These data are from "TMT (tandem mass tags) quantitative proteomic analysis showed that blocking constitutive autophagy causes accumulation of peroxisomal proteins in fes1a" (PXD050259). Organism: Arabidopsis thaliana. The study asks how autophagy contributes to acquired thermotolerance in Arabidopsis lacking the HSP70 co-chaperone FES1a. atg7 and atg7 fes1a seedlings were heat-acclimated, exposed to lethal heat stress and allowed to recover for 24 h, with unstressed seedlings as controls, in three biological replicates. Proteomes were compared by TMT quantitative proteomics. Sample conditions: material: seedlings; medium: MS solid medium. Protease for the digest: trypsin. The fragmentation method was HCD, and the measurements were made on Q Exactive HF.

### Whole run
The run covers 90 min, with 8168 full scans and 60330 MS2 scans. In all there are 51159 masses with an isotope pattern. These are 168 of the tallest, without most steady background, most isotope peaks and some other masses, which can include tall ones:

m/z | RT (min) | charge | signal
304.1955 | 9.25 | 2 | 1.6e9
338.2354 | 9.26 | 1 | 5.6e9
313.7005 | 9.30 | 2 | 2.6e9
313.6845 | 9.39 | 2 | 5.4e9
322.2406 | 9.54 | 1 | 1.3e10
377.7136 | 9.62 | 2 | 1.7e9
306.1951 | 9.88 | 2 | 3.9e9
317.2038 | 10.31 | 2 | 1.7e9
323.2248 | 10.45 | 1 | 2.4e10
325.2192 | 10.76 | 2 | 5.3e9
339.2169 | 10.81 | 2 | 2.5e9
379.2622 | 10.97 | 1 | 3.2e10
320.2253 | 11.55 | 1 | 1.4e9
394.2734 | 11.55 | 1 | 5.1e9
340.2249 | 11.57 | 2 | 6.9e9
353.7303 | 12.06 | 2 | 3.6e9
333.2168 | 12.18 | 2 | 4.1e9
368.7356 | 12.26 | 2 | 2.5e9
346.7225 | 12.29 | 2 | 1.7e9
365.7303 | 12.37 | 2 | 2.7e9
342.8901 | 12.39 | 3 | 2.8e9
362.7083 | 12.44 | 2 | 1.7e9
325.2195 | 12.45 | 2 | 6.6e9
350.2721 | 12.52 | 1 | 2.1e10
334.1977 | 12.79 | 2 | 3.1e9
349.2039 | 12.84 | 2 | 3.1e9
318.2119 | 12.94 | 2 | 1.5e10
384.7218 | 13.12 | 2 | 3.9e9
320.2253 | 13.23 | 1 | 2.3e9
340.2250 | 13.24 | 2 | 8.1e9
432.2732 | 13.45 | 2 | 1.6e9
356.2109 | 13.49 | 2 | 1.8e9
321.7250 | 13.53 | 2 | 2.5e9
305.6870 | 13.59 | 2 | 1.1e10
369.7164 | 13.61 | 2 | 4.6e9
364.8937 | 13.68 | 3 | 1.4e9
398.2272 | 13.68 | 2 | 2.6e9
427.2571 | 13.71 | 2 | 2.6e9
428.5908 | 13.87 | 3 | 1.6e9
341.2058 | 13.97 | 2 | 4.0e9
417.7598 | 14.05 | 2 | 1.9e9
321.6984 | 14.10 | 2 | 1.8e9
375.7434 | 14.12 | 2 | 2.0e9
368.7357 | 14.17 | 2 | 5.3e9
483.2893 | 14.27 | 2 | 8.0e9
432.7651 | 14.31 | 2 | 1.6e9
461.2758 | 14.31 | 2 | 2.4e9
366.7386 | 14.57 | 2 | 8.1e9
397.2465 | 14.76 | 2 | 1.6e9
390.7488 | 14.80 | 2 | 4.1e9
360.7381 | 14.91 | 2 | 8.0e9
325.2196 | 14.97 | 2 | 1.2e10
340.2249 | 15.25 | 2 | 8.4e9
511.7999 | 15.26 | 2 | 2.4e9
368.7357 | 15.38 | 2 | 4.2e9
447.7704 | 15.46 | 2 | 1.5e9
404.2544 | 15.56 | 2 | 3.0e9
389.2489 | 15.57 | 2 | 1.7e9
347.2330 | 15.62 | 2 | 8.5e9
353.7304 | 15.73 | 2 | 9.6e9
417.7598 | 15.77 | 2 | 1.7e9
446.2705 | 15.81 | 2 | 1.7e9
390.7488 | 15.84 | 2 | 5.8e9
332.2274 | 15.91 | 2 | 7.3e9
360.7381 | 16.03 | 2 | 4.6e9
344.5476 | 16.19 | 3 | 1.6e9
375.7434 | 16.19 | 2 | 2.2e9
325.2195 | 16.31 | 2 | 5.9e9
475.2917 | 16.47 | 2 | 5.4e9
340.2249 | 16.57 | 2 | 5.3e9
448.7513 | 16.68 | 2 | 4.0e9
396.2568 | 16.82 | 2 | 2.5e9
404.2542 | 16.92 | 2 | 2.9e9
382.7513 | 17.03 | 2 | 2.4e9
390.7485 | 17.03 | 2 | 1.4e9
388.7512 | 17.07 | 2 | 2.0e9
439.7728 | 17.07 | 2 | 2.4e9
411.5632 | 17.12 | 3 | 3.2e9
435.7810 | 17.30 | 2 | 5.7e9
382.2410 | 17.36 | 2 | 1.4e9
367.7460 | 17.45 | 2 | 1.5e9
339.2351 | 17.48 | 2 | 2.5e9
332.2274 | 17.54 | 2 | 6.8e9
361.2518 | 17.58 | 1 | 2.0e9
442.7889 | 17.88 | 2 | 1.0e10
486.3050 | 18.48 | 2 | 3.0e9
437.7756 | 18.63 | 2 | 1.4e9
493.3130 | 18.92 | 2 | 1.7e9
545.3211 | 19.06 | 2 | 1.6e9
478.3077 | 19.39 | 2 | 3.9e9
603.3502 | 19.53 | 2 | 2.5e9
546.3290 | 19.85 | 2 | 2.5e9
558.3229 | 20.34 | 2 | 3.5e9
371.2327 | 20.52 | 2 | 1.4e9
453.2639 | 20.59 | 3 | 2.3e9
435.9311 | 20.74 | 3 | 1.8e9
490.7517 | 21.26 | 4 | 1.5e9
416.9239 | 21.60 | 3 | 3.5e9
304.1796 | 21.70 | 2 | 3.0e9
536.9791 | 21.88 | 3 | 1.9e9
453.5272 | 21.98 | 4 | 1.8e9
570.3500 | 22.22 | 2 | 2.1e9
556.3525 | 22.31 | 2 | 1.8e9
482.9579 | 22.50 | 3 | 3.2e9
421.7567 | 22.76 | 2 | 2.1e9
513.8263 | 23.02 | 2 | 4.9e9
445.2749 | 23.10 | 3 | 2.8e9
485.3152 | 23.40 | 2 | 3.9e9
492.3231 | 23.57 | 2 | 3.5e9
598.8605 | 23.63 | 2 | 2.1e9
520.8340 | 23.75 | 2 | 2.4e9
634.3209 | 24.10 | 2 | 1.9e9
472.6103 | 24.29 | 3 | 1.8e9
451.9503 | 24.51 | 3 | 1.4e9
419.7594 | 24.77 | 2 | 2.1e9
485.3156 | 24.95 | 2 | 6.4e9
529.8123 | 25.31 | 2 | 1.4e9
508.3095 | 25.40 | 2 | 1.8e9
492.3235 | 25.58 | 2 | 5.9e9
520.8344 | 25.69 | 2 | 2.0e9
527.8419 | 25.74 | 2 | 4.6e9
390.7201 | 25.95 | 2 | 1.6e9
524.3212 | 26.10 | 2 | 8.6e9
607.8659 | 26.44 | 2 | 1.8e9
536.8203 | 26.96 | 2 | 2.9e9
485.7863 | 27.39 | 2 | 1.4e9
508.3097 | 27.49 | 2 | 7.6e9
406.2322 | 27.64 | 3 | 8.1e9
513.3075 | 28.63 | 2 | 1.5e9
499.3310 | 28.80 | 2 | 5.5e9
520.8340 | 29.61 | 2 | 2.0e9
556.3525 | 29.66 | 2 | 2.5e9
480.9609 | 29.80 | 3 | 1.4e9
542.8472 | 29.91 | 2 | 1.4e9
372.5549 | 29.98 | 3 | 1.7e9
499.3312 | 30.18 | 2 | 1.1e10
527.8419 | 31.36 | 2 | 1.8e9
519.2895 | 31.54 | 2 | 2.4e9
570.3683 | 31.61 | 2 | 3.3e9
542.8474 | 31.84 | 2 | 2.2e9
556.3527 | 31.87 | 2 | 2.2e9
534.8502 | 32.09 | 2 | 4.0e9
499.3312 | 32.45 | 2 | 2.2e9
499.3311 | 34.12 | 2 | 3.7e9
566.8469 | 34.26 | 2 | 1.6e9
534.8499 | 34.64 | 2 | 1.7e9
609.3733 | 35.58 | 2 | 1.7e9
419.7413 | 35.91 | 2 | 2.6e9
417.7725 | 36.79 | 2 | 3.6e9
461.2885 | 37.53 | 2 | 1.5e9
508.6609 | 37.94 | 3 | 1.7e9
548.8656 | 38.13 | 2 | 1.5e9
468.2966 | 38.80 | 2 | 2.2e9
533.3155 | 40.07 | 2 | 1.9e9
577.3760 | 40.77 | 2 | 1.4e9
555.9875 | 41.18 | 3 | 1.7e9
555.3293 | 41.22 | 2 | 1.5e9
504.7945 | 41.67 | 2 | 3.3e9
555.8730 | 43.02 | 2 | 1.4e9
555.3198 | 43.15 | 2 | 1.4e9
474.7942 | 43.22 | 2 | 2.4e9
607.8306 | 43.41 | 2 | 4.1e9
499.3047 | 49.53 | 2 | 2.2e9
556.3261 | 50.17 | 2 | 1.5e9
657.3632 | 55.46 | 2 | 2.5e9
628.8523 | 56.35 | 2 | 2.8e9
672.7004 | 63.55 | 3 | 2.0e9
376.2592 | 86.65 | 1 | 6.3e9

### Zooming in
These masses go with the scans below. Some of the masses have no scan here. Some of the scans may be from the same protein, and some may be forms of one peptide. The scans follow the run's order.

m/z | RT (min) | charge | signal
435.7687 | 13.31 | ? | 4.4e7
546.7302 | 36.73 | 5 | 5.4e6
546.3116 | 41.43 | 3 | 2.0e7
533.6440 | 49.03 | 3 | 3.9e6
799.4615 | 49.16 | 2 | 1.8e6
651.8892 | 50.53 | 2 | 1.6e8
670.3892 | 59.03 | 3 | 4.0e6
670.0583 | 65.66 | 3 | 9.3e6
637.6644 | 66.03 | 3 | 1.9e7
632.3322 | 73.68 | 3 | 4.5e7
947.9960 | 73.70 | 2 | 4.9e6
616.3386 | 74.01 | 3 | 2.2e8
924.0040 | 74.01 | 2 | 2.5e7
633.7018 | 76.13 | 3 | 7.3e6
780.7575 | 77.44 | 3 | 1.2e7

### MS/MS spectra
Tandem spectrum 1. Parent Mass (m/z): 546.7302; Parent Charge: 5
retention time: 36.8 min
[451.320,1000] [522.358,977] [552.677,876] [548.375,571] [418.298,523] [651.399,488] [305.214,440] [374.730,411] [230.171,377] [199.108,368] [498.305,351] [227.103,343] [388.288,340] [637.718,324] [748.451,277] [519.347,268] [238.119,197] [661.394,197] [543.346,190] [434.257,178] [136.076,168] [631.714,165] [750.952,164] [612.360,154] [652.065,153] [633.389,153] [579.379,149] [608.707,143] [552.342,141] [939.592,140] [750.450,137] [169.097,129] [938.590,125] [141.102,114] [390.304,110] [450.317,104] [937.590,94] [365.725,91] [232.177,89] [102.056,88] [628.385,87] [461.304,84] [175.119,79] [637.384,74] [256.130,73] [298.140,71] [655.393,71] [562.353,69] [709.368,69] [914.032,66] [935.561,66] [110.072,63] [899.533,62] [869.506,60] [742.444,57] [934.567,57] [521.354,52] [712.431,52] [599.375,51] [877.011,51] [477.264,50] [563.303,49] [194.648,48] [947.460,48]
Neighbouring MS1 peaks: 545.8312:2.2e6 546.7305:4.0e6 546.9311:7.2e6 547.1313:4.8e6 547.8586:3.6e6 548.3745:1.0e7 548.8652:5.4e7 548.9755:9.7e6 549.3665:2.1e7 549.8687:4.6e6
Peak labels:
mz,ion
451.320,y1 +K(tmtpro)
522.358,y2 +A
651.399,y3 +E
748.451,y4 +P
374.730,y4(2+)
434.257,b1 +(tmtpro)-E
563.303,b2 +E
498.305,b3(2+) +K(tmtpro)
612.360,b5(2+) +VE
552.677,b6(3+) +K(tmtpro)
608.707,b8(3+) +PA
637.718,b9(3+) +S
661.394,b10(3+) +A
633.389,y3-H2O
365.725,y4-H2O(2+)
141.102,internal PA-CO
169.097,internal PA
199.108,internal PE-CO
227.103,internal PE
238.119,internal PAS-H2O
256.130,internal PAS
298.140,internal APE
562.353,internal EK(tmtpro)
102.056,Imm-E
305.214,intact tag
Interpretation: (tmtpro)-EEK(tmtpro)VEK(tmtpro)PASAPEAK(tmtpro)
Certainty: 99%
Source protein: Dihydrolipoyllysine-residue acetyltransferase component 2 of pyruvate dehydrogenase complex, mitochondrial (At3g13930, Q8RWN9)

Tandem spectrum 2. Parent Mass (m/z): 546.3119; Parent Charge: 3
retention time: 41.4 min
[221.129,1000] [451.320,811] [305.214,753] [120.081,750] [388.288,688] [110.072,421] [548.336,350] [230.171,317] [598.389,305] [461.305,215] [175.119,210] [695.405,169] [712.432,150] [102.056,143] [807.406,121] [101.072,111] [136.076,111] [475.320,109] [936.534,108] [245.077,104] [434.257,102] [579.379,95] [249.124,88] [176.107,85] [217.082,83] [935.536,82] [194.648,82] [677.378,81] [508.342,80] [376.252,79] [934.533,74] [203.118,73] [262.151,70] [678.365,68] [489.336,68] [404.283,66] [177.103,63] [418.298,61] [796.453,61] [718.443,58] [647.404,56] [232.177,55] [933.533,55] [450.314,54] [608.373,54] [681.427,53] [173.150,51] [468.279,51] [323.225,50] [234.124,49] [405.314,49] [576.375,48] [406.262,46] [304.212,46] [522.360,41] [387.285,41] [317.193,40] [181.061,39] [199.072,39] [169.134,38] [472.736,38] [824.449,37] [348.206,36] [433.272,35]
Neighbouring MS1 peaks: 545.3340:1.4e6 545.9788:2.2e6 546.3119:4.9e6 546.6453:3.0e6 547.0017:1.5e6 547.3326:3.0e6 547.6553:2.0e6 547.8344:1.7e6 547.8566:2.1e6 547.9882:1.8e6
Peak labels:
mz,ion
451.320,y1 +K(tmtpro)
598.389,y2 +F
712.432,y3 +N
249.124,b2 +TF
681.427,b3 +K(tmtpro)
796.453,b4 +D
695.405,y3-NH3
348.206,y3-NH3(2+)
824.449,y4-NH3
221.129,a2
677.378,internal K(tmtpro)DE
102.056,Imm-E
120.081,Imm-F
305.214,intact tag
Interpretation: TFK(tmtpro)DENFK(tmtpro)
Certainty: 99%
Source protein: Photosynthetic NDH subunit of lumenal location 5, chloroplastic (PNSL5, Q9ASS6)

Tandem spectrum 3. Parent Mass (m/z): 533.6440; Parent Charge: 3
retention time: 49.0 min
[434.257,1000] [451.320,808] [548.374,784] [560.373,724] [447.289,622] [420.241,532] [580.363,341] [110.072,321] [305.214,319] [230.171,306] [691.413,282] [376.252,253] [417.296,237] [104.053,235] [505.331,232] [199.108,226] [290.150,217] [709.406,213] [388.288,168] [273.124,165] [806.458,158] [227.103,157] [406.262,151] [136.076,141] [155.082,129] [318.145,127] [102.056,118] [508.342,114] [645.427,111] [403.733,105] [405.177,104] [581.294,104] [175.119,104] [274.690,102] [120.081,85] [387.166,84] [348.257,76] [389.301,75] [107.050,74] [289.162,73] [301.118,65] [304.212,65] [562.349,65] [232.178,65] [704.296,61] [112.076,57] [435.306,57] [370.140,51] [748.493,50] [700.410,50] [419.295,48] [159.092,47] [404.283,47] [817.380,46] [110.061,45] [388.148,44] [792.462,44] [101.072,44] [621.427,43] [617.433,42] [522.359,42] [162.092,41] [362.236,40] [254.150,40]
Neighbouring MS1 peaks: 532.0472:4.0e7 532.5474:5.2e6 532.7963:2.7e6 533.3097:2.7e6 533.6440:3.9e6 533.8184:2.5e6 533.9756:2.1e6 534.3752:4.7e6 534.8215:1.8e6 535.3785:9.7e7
Peak labels:
mz,ion
451.320,y1 +K(tmtpro)
580.363,y2 +E
709.406,y3 +E
806.458,y4 +P
403.733,y4(2+)
376.252,b1 +(tmtpro)-A
447.289,b2 +A
560.373,b3 +I
691.413,b4 +M
792.462,b5 +T
562.349,y2-H2O
348.257,a1
419.295,a2
102.056,Imm-E
104.053,Imm-M
305.214,intact tag
Interpretation: (tmtpro)-AAIMTPEEK(tmtpro) at M+1
Certainty: 99%
Source protein: Protein NRT1/ PTR FAMILY 2.10 (NPF2.10, Q944G5)

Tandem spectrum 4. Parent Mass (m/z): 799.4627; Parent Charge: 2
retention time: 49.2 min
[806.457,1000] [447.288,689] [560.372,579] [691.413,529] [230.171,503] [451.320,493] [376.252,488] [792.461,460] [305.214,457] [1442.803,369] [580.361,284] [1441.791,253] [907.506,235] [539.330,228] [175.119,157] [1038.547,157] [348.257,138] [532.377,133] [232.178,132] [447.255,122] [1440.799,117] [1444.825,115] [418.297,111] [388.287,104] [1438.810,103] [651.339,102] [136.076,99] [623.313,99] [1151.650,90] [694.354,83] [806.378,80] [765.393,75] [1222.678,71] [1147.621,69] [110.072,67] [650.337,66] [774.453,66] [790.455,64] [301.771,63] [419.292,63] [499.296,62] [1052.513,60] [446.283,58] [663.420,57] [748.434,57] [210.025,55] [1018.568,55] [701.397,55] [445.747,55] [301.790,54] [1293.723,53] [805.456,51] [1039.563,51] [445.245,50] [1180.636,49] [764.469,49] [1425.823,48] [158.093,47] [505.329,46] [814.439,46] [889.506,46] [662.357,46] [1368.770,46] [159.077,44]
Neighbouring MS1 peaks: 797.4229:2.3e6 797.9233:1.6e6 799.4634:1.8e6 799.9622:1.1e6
Peak labels:
mz,ion
451.320,y1 +K(tmtpro)
580.361,y2 +E
806.457,y4 +PE
907.506,y5 +T
1038.547,y6 +M
1222.678,y8 +AI
376.252,b1 +(tmtpro)-A
447.288,b2 +A
560.372,b3 +I
691.413,b4 +M
792.461,b5 +T
889.506,b6 +P
1018.568,b7 +E
445.747,y5-NH3(2+)
774.453,b5-H2O
348.257,a1
419.292,a2
532.377,a3
663.420,a4
764.469,a5
790.455,p-H2O(2+)
305.214,intact tag
Interpretation: (tmtpro)-AAIMTPEEK(tmtpro)
Certainty: 99%
Source protein: Protein NRT1/ PTR FAMILY 2.10 (NPF2.10, Q944G5)

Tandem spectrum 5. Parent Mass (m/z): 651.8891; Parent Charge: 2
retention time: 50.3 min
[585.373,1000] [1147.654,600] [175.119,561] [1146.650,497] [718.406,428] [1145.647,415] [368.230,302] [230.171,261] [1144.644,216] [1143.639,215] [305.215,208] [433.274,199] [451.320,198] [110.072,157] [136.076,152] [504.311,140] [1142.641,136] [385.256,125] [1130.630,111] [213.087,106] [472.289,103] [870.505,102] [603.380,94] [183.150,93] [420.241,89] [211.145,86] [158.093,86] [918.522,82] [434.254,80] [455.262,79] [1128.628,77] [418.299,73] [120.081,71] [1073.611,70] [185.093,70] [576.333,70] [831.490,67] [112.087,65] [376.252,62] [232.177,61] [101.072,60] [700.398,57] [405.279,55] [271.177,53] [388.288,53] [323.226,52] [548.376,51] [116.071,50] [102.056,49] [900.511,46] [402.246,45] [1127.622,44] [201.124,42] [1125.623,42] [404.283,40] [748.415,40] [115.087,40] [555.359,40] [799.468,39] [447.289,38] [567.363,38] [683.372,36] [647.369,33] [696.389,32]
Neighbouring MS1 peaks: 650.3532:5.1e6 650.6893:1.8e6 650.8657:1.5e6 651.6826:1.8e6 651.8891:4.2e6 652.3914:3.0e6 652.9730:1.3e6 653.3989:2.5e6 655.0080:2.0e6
Peak labels:
mz,ion
175.119,y1 +R
385.256,y3 +PL
472.289,y4 +S
585.373,y5 +I
700.398,y6 +D
799.468,y7 +V
870.505,y8 +A
433.274,b1 +(tmtpro)-Q
504.311,b2 +A
603.380,b3 +V
718.406,b4 +D
831.490,b5 +I
918.522,b6 +S
158.093,y1-NH3
271.177,y2-NH3
368.230,y3-NH3
455.262,y4-NH3
567.363,y5-H2O
683.372,y6-NH3
900.511,b6-H2O
405.279,a1
183.150,internal PL-CO
185.093,internal SP
201.124,internal IS
211.145,internal PL
101.072,Imm-Q
112.087,Imm-R-NH3
305.215,intact tag
Interpretation: (tmtpro)-QAVDISPLR
Certainty: 99%
Source protein: Small ribosomal subunit protein uS7z (RPS5A, Q9ZUT9) (or a close relative)

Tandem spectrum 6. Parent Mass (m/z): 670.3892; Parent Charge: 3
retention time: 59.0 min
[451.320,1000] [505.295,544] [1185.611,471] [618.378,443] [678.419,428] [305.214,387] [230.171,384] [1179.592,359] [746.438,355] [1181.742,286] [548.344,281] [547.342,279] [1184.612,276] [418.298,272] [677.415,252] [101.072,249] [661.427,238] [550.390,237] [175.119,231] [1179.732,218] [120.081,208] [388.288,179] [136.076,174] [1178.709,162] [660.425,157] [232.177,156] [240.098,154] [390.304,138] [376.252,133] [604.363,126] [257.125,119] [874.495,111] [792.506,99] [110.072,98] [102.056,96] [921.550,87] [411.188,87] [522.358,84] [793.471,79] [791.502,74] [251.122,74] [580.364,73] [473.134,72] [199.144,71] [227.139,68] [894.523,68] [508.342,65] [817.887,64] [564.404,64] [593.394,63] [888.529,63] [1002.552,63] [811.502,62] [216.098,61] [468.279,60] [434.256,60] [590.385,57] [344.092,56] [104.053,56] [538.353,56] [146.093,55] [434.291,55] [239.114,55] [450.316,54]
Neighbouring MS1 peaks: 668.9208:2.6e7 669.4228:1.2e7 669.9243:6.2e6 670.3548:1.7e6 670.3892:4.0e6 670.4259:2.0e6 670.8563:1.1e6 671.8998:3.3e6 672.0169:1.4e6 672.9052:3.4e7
Peak labels:
mz,ion
451.320,y1 +K(tmtpro)
550.390,y2 +V
793.471,y4 +NE
894.523,y5 +T
376.252,b1 +(tmtpro)-A
505.295,b2 +E
618.378,b3 +I
746.438,b4 +Q
874.495,b5 +Q
1002.552,b6 +Q
434.291,y1-NH3
661.427,y3-H2O
590.385,a3
101.072,Imm-Q
102.056,Imm-E
305.214,intact tag
Interpretation: (tmtpro)-AEIQQQLTNEVK(tmtpro)
Certainty: 99%
Source protein: Small ribosomal subunit protein uS7z (RPS5A, Q9ZUT9)

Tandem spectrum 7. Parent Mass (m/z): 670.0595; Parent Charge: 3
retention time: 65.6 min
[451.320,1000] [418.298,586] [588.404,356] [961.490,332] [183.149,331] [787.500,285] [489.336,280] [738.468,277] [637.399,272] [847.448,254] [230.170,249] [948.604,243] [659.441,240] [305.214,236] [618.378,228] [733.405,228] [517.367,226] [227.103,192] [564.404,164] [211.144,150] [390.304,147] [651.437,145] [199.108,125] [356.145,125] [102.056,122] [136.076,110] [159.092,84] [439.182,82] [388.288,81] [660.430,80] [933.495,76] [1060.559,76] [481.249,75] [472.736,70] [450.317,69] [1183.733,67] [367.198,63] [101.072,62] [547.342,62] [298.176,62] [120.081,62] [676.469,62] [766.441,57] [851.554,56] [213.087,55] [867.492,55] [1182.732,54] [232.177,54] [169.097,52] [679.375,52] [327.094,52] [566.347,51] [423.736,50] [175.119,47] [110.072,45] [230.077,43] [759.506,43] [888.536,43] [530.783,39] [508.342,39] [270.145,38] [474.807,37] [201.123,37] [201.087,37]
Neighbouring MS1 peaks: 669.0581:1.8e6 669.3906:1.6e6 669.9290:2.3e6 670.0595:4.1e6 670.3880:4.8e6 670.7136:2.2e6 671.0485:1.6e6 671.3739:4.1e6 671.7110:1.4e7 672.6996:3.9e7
Peak labels:
mz,ion
451.320,y1 +K(tmtpro)
564.404,y2 +I
651.437,y3 +S
738.468,y4 +S
851.554,y5 +L
948.604,y6 +P
474.807,y6(2+)
418.298,b1 +(tmtpro)-L
489.336,b2 +A
618.378,b3 +E
733.405,b4 +D
847.448,b5 +N
961.490,b6 +N
1060.559,b7 +V
390.304,a1
933.495,a6
183.149,internal PL-CO
201.087,internal AE
201.123,internal LS
211.144,internal PL
230.077,internal DN
298.176,internal PLS
102.056,Imm-E
305.214,intact tag
Interpretation: (tmtpro)-LAEDNNVPLSSIK(tmtpro)
Certainty: 99%
Source protein: Dihydrolipoyllysine-residue acetyltransferase component 2 of pyruvate dehydrogenase complex, mitochondrial (At3g13930, Q8RWN9)

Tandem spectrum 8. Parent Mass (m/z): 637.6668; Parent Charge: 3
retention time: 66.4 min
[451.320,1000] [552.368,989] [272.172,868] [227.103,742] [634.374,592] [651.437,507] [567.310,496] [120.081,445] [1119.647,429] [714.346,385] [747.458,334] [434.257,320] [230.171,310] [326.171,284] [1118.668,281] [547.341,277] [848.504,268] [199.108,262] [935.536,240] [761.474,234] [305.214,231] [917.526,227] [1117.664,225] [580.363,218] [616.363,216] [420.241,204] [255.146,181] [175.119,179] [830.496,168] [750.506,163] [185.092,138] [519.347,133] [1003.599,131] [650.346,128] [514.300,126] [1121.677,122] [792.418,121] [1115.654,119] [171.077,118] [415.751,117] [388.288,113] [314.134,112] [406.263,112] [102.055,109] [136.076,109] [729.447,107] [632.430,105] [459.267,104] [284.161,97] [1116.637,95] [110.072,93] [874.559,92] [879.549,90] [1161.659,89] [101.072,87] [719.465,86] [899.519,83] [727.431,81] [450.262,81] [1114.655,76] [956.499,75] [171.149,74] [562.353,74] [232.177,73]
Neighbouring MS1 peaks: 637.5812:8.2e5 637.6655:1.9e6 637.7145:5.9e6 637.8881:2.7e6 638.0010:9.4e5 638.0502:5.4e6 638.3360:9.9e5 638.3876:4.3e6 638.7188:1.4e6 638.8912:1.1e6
Peak labels:
mz,ion
451.320,y1 +K(tmtpro)
580.363,y2 +E
727.431,y3 +F
956.499,y6 +GGD
420.241,b1 +(tmtpro)-D
567.310,b2 +F
714.346,b3 +M(ox)
562.353,y2-H2O
650.346,b3-CH4SO
101.072,Imm-Q
102.055,Imm-E
120.081,Imm-F
305.214,intact tag
Interpretation: (tmtpro)-DFM(ox)IQGGDFEK(tmtpro)
Certainty: 99%
Source protein: Photosynthetic NDH subunit of lumenal location 5, chloroplastic (PNSL5, Q9ASS6)

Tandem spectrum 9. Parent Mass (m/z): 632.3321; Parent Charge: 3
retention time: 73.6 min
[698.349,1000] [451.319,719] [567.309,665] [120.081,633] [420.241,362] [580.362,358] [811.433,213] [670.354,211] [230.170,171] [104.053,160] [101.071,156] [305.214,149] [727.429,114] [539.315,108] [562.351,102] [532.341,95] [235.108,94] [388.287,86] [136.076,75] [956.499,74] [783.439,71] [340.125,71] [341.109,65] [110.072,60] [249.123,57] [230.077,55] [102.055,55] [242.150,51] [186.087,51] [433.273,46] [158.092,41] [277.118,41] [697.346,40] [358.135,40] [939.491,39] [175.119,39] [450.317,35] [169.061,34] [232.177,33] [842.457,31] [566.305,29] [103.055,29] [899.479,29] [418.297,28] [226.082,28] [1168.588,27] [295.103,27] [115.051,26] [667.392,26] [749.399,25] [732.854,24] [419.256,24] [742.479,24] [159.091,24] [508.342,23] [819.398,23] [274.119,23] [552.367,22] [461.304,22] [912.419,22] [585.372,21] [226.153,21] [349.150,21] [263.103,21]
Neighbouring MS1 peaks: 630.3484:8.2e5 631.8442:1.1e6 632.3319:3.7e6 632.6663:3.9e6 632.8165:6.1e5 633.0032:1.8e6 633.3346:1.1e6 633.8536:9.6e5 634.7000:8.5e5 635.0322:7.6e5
Relative to scan 8, this peptide measures about 16.00 Da lighter. The peaks in common include scan 8's b1, b2, y1, y2, y3 and y6. Shifted by that mass: scan 8's b3 to 698.349.
Peak labels:
mz,ion
451.319,y1 +K(tmtpro)
580.362,y2 +E
727.429,y3 +F
842.457,y4 +D
899.479,y5 +G
956.499,y6 +G
420.241,b1 +(tmtpro)-D
567.309,b2 +F
698.349,b3 +M
811.433,b4 +I
939.491,b5 +Q
562.351,y2-H2O
539.315,a2
670.354,a3
783.439,a4
115.051,internal GG
158.092,internal QG-CO
186.087,internal QG
230.077,internal GGD
235.108,internal DF-CO
242.150,internal IQ
249.123,internal FE-CO
263.103,internal DF
277.118,internal FE
358.135,internal QGGD
101.071,Imm-Q
102.055,Imm-E
104.053,Imm-M
120.081,Imm-F
305.214,intact tag
Interpretation: (tmtpro)-DFMIQGGDFEK(tmtpro)
Certainty: 99%
Source protein: Photosynthetic NDH subunit of lumenal location 5, chloroplastic (PNSL5, Q9ASS6)

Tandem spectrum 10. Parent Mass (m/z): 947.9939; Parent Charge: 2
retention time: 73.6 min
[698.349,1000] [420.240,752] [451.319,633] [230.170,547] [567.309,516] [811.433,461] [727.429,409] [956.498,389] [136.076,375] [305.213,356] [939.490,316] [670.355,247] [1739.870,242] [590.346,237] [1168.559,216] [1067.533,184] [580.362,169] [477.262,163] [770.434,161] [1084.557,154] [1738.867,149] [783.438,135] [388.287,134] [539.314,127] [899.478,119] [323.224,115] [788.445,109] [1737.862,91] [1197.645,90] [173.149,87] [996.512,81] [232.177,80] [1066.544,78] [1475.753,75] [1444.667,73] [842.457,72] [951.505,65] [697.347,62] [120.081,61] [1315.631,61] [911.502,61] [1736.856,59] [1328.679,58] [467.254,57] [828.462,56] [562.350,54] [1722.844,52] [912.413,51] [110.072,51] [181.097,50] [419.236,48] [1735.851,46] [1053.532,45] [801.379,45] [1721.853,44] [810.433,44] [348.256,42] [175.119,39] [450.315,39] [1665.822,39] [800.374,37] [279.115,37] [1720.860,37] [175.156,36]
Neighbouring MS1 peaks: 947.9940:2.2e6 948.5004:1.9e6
Same neutral mass as scan 9, in a different charge state and at about the same time. The peaks in common include scan 9's b4, b5, y1, y2, y3, y4, y5 and y6.
Peak labels:
mz,ion
451.319,y1 +K(tmtpro)
580.362,y2 +E
727.429,y3 +F
842.457,y4 +D
899.478,y5 +G
956.498,y6 +G
1084.557,y7 +Q
1197.645,y8 +I
1328.679,y9 +M
1475.753,y10 +F
420.240,b1 +(tmtpro)-D
567.309,b2 +F
698.349,b3 +M
811.433,b4 +I
939.490,b5 +Q
996.512,b6 +G
1053.532,b7 +G
1168.559,b8 +D
1315.631,b9 +F
1444.667,b10 +E
562.350,y2-H2O
1066.544,y7-H2O
1067.533,y7-NH3
539.314,a2
670.355,a3
783.438,a4
911.502,a5
279.115,internal FM
120.081,Imm-F
305.213,intact tag
Interpretation: (tmtpro)-DFMIQGGDFEK(tmtpro)
Certainty: 99%
Source protein: Photosynthetic NDH subunit of lumenal location 5, chloroplastic (PNSL5, Q9ASS6)

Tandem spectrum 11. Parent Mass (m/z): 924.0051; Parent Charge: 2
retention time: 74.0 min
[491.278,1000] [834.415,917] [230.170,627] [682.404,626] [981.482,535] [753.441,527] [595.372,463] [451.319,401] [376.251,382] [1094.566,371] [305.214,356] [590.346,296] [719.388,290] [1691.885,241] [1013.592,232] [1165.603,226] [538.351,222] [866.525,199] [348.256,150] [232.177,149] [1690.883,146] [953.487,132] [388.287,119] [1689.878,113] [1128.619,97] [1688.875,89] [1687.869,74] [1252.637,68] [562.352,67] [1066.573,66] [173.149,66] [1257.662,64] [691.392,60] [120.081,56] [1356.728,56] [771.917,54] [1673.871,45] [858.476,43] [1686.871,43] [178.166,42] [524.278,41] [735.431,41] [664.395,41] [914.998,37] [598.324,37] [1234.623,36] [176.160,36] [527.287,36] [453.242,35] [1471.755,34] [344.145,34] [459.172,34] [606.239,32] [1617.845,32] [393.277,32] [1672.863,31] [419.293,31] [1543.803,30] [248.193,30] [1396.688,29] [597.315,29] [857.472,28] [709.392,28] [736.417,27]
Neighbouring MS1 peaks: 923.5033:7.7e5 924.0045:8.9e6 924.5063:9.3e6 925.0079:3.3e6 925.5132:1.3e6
Peak labels:
mz,ion
451.319,y1 +K(tmtpro)
538.351,y2 +S
595.372,y3 +G
682.404,y4 +S
753.441,y5 +A
866.525,y6 +L
1013.592,y7 +F
1128.619,y8 +D
1257.662,y9 +E
1356.728,y10 +V
1471.755,y11 +D
376.251,b1 +(tmtpro)-A
491.278,b2 +D
590.346,b3 +V
719.388,b4 +E
834.415,b5 +D
981.482,b6 +F
1094.566,b7 +L
1165.603,b8 +A
1252.637,b9 +S
1396.688,b11 +GS
664.395,y4-H2O
735.431,y5-H2O
736.417,y5-NH3
1234.623,b9-H2O
348.256,a1
562.352,a3
691.392,a4
953.487,a6
1066.573,a7
914.998,p-H2O(2+)
344.145,internal DVE
459.172,internal DVED
120.081,Imm-F
305.214,intact tag
Interpretation: (tmtpro)-ADVEDFLASGSK(tmtpro)
Certainty: 99%
Source protein: Dihydrolipoyllysine-residue acetyltransferase component 2 of pyruvate dehydrogenase complex, mitochondrial (At3g13930, Q8RWN9)

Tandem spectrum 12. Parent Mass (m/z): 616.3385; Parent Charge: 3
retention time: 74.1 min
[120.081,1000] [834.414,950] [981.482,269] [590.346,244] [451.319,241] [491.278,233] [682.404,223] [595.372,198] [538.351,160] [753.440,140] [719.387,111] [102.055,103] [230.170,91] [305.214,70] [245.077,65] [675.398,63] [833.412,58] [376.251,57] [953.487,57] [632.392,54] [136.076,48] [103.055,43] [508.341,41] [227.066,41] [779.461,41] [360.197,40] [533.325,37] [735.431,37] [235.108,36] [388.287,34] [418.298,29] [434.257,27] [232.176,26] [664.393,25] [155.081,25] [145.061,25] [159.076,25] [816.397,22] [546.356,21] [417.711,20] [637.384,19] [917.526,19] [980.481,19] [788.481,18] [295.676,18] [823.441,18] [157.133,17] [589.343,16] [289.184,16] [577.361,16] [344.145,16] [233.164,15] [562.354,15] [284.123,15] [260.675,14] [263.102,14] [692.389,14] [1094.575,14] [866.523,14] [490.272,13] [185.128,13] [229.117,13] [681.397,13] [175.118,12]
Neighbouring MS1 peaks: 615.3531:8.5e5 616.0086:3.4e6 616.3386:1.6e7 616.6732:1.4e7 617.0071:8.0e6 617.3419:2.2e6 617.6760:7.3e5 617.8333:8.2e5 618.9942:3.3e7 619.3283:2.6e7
The same neutral mass as scan 11, at another charge and at about the same time. Recurring here: scan 11's b6, b7, y1, y2, y3, y4, y5 and y6.
Peak labels:
mz,ion
451.319,y1 +K(tmtpro)
538.351,y2 +S
595.372,y3 +G
682.404,y4 +S
753.440,y5 +A
866.523,y6 +L
376.251,b1 +(tmtpro)-A
491.278,b2 +D
590.346,b3 +V
719.387,b4 +E
834.414,b5 +D
981.482,b6 +F
1094.575,b7 +L
260.675,y2-H2O(2+)
577.361,y3-H2O
289.184,y3-H2O(2+)
664.393,y4-H2O
735.431,y5-H2O
816.397,b5-H2O
562.354,a3
953.487,a6
145.061,internal SG
157.133,internal LA-CO
159.076,internal AS
185.128,internal LA
227.066,internal ED-H2O
229.117,internal VE
235.108,internal DF-CO
245.077,internal ED
263.102,internal DF
344.145,internal DVE
102.055,Imm-E
120.081,Imm-F
305.214,intact tag
Interpretation: (tmtpro)-ADVEDFLASGSK(tmtpro)
Certainty: 99%
Source protein: Dihydrolipoyllysine-residue acetyltransferase component 2 of pyruvate dehydrogenase complex, mitochondrial (At3g13930, Q8RWN9)

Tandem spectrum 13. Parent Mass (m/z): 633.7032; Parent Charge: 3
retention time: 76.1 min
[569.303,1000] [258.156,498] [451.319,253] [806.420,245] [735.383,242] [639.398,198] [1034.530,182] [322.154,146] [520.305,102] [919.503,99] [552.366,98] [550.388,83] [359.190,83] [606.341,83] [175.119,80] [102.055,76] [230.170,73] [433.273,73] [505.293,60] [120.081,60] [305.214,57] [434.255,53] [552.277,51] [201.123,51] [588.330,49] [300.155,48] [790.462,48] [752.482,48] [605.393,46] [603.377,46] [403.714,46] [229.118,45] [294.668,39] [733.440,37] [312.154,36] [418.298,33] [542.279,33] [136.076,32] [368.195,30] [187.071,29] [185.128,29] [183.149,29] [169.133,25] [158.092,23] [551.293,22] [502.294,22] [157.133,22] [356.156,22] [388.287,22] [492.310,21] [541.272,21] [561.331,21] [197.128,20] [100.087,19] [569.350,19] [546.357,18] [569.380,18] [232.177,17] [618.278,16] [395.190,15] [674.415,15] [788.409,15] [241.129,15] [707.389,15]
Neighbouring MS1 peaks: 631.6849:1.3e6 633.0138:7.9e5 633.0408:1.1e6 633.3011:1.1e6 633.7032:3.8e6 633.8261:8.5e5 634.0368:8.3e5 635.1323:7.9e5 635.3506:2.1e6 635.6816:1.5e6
Peak labels:
mz,ion
451.319,y1 +K(tmtpro)
552.366,y2 +T
639.398,y3 +S
752.482,y4 +L
434.255,b1 +(tmtpro)-E
505.293,b2 +A
606.341,b3 +T
735.383,b4 +E
806.420,b5 +A
919.503,b6 +L
1034.530,b7 +D
588.330,b3-H2O
788.409,b5-H2O
707.389,a4
300.155,internal ALD
102.055,Imm-E
305.214,intact tag
Interpretation: (tmtpro)-EATEALDLLSTK(tmtpro)
Certainty: 99%
Source protein: hypothetical protein (AT9943_LOCUS11292, A0A7G2EJ78)

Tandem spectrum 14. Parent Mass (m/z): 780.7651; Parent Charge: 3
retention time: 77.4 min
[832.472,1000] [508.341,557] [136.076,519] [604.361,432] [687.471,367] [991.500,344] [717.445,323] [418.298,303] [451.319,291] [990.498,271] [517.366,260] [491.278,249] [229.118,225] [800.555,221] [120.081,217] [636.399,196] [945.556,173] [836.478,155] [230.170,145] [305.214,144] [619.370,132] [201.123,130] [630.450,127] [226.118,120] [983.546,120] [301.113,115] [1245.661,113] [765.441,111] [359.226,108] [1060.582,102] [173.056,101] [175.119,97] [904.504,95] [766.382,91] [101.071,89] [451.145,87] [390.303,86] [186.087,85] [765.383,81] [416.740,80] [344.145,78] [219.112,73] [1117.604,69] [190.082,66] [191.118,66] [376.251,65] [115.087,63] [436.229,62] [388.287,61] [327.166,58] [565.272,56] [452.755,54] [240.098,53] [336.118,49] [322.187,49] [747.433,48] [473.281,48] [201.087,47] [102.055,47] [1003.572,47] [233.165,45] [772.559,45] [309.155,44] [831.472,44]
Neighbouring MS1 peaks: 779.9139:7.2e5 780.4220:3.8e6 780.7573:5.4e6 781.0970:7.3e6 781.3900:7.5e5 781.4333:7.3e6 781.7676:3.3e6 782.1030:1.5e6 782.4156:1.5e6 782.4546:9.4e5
Peak labels:
mz,ion
175.119,y1 +R
322.187,y2 +F
436.229,y3 +N
565.272,y4 +E
765.383,y6 +TV
990.498,y8 +PQ
418.298,b1 +(tmtpro)-I
517.366,b2 +V
630.450,b3 +I
687.471,b4 +G
800.555,b5 +L
390.303,a1
772.559,a5
309.155,internal PQT-H2O
327.166,internal PQT
336.118,internal YGD
451.145,internal YGDD
101.071,Imm-Q
102.055,Imm-E
120.081,Imm-F
136.076,Imm-Y
305.214,intact tag
766.382,y6 13C
991.500,y8 13C
Interpretation: (tmtpro)-IVIGLYGDDVPQTVENFR at M+1
Certainty: 90%
Source protein: Photosynthetic NDH subunit of lumenal location 5, chloroplastic (PNSL5, Q9ASS6)

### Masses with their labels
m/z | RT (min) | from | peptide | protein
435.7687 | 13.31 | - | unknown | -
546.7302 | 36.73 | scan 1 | (tmtpro)-EEK(tmtpro)VEK(tmtpro)PASAPEAK(tmtpro) | At3g13930
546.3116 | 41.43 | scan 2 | TFK(tmtpro)DENFK(tmtpro) | PNSL5
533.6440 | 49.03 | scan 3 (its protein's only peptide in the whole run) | (tmtpro)-AAIMTPEEK(tmtpro) at M+1 | NPF2.10 (rests on one peptide)
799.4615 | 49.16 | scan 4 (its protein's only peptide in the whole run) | (tmtpro)-AAIMTPEEK(tmtpro) | NPF2.10 (rests on one peptide)
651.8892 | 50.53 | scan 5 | (tmtpro)-QAVDISPLR | RPS5A (or a close relative)
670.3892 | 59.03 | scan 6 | (tmtpro)-AEIQQQLTNEVK(tmtpro) | RPS5A
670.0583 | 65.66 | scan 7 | (tmtpro)-LAEDNNVPLSSIK(tmtpro) | At3g13930
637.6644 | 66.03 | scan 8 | (tmtpro)-DFM(ox)IQGGDFEK(tmtpro) | PNSL5
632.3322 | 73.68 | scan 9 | (tmtpro)-DFMIQGGDFEK(tmtpro) | PNSL5
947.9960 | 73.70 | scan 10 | (tmtpro)-DFMIQGGDFEK(tmtpro) | PNSL5
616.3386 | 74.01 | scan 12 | (tmtpro)-ADVEDFLASGSK(tmtpro) | At3g13930
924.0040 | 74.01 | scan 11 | (tmtpro)-ADVEDFLASGSK(tmtpro) | At3g13930
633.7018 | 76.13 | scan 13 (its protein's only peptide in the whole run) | (tmtpro)-EATEALDLLSTK(tmtpro) | hypothetical protein (A0A7G2EJ78) (rests on one peptide)
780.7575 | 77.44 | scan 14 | (tmtpro)-IVIGLYGDDVPQTVENFR at M+1 | PNSL5

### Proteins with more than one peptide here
- Scans 1, 7, 11 and 12: 3 peptides of Dihydrolipoyllysine-residue acetyltransferase component 2 of pyruvate dehydrogenase complex, mitochondrial (At3g13930, Q8RWN9). These scans cover residues 221-234, 256-268 and 279-290 of its 539 residues.
- Scans 2, 8, 9, 10 and 14: 3 peptides of Photosynthetic NDH subunit of lumenal location 5, chloroplastic (PNSL5, Q9ASS6). These scans cover residues 109-126, 148-158 and 171-178 of its 259 residues.
- Scans 5 and 6: 2 peptides of Small ribosomal subunit protein uS7z (RPS5A, Q9ZUT9). These scans cover residues 9-20 and 140-148 of its 207 residues. 1 of the peptides could also come from a close relative.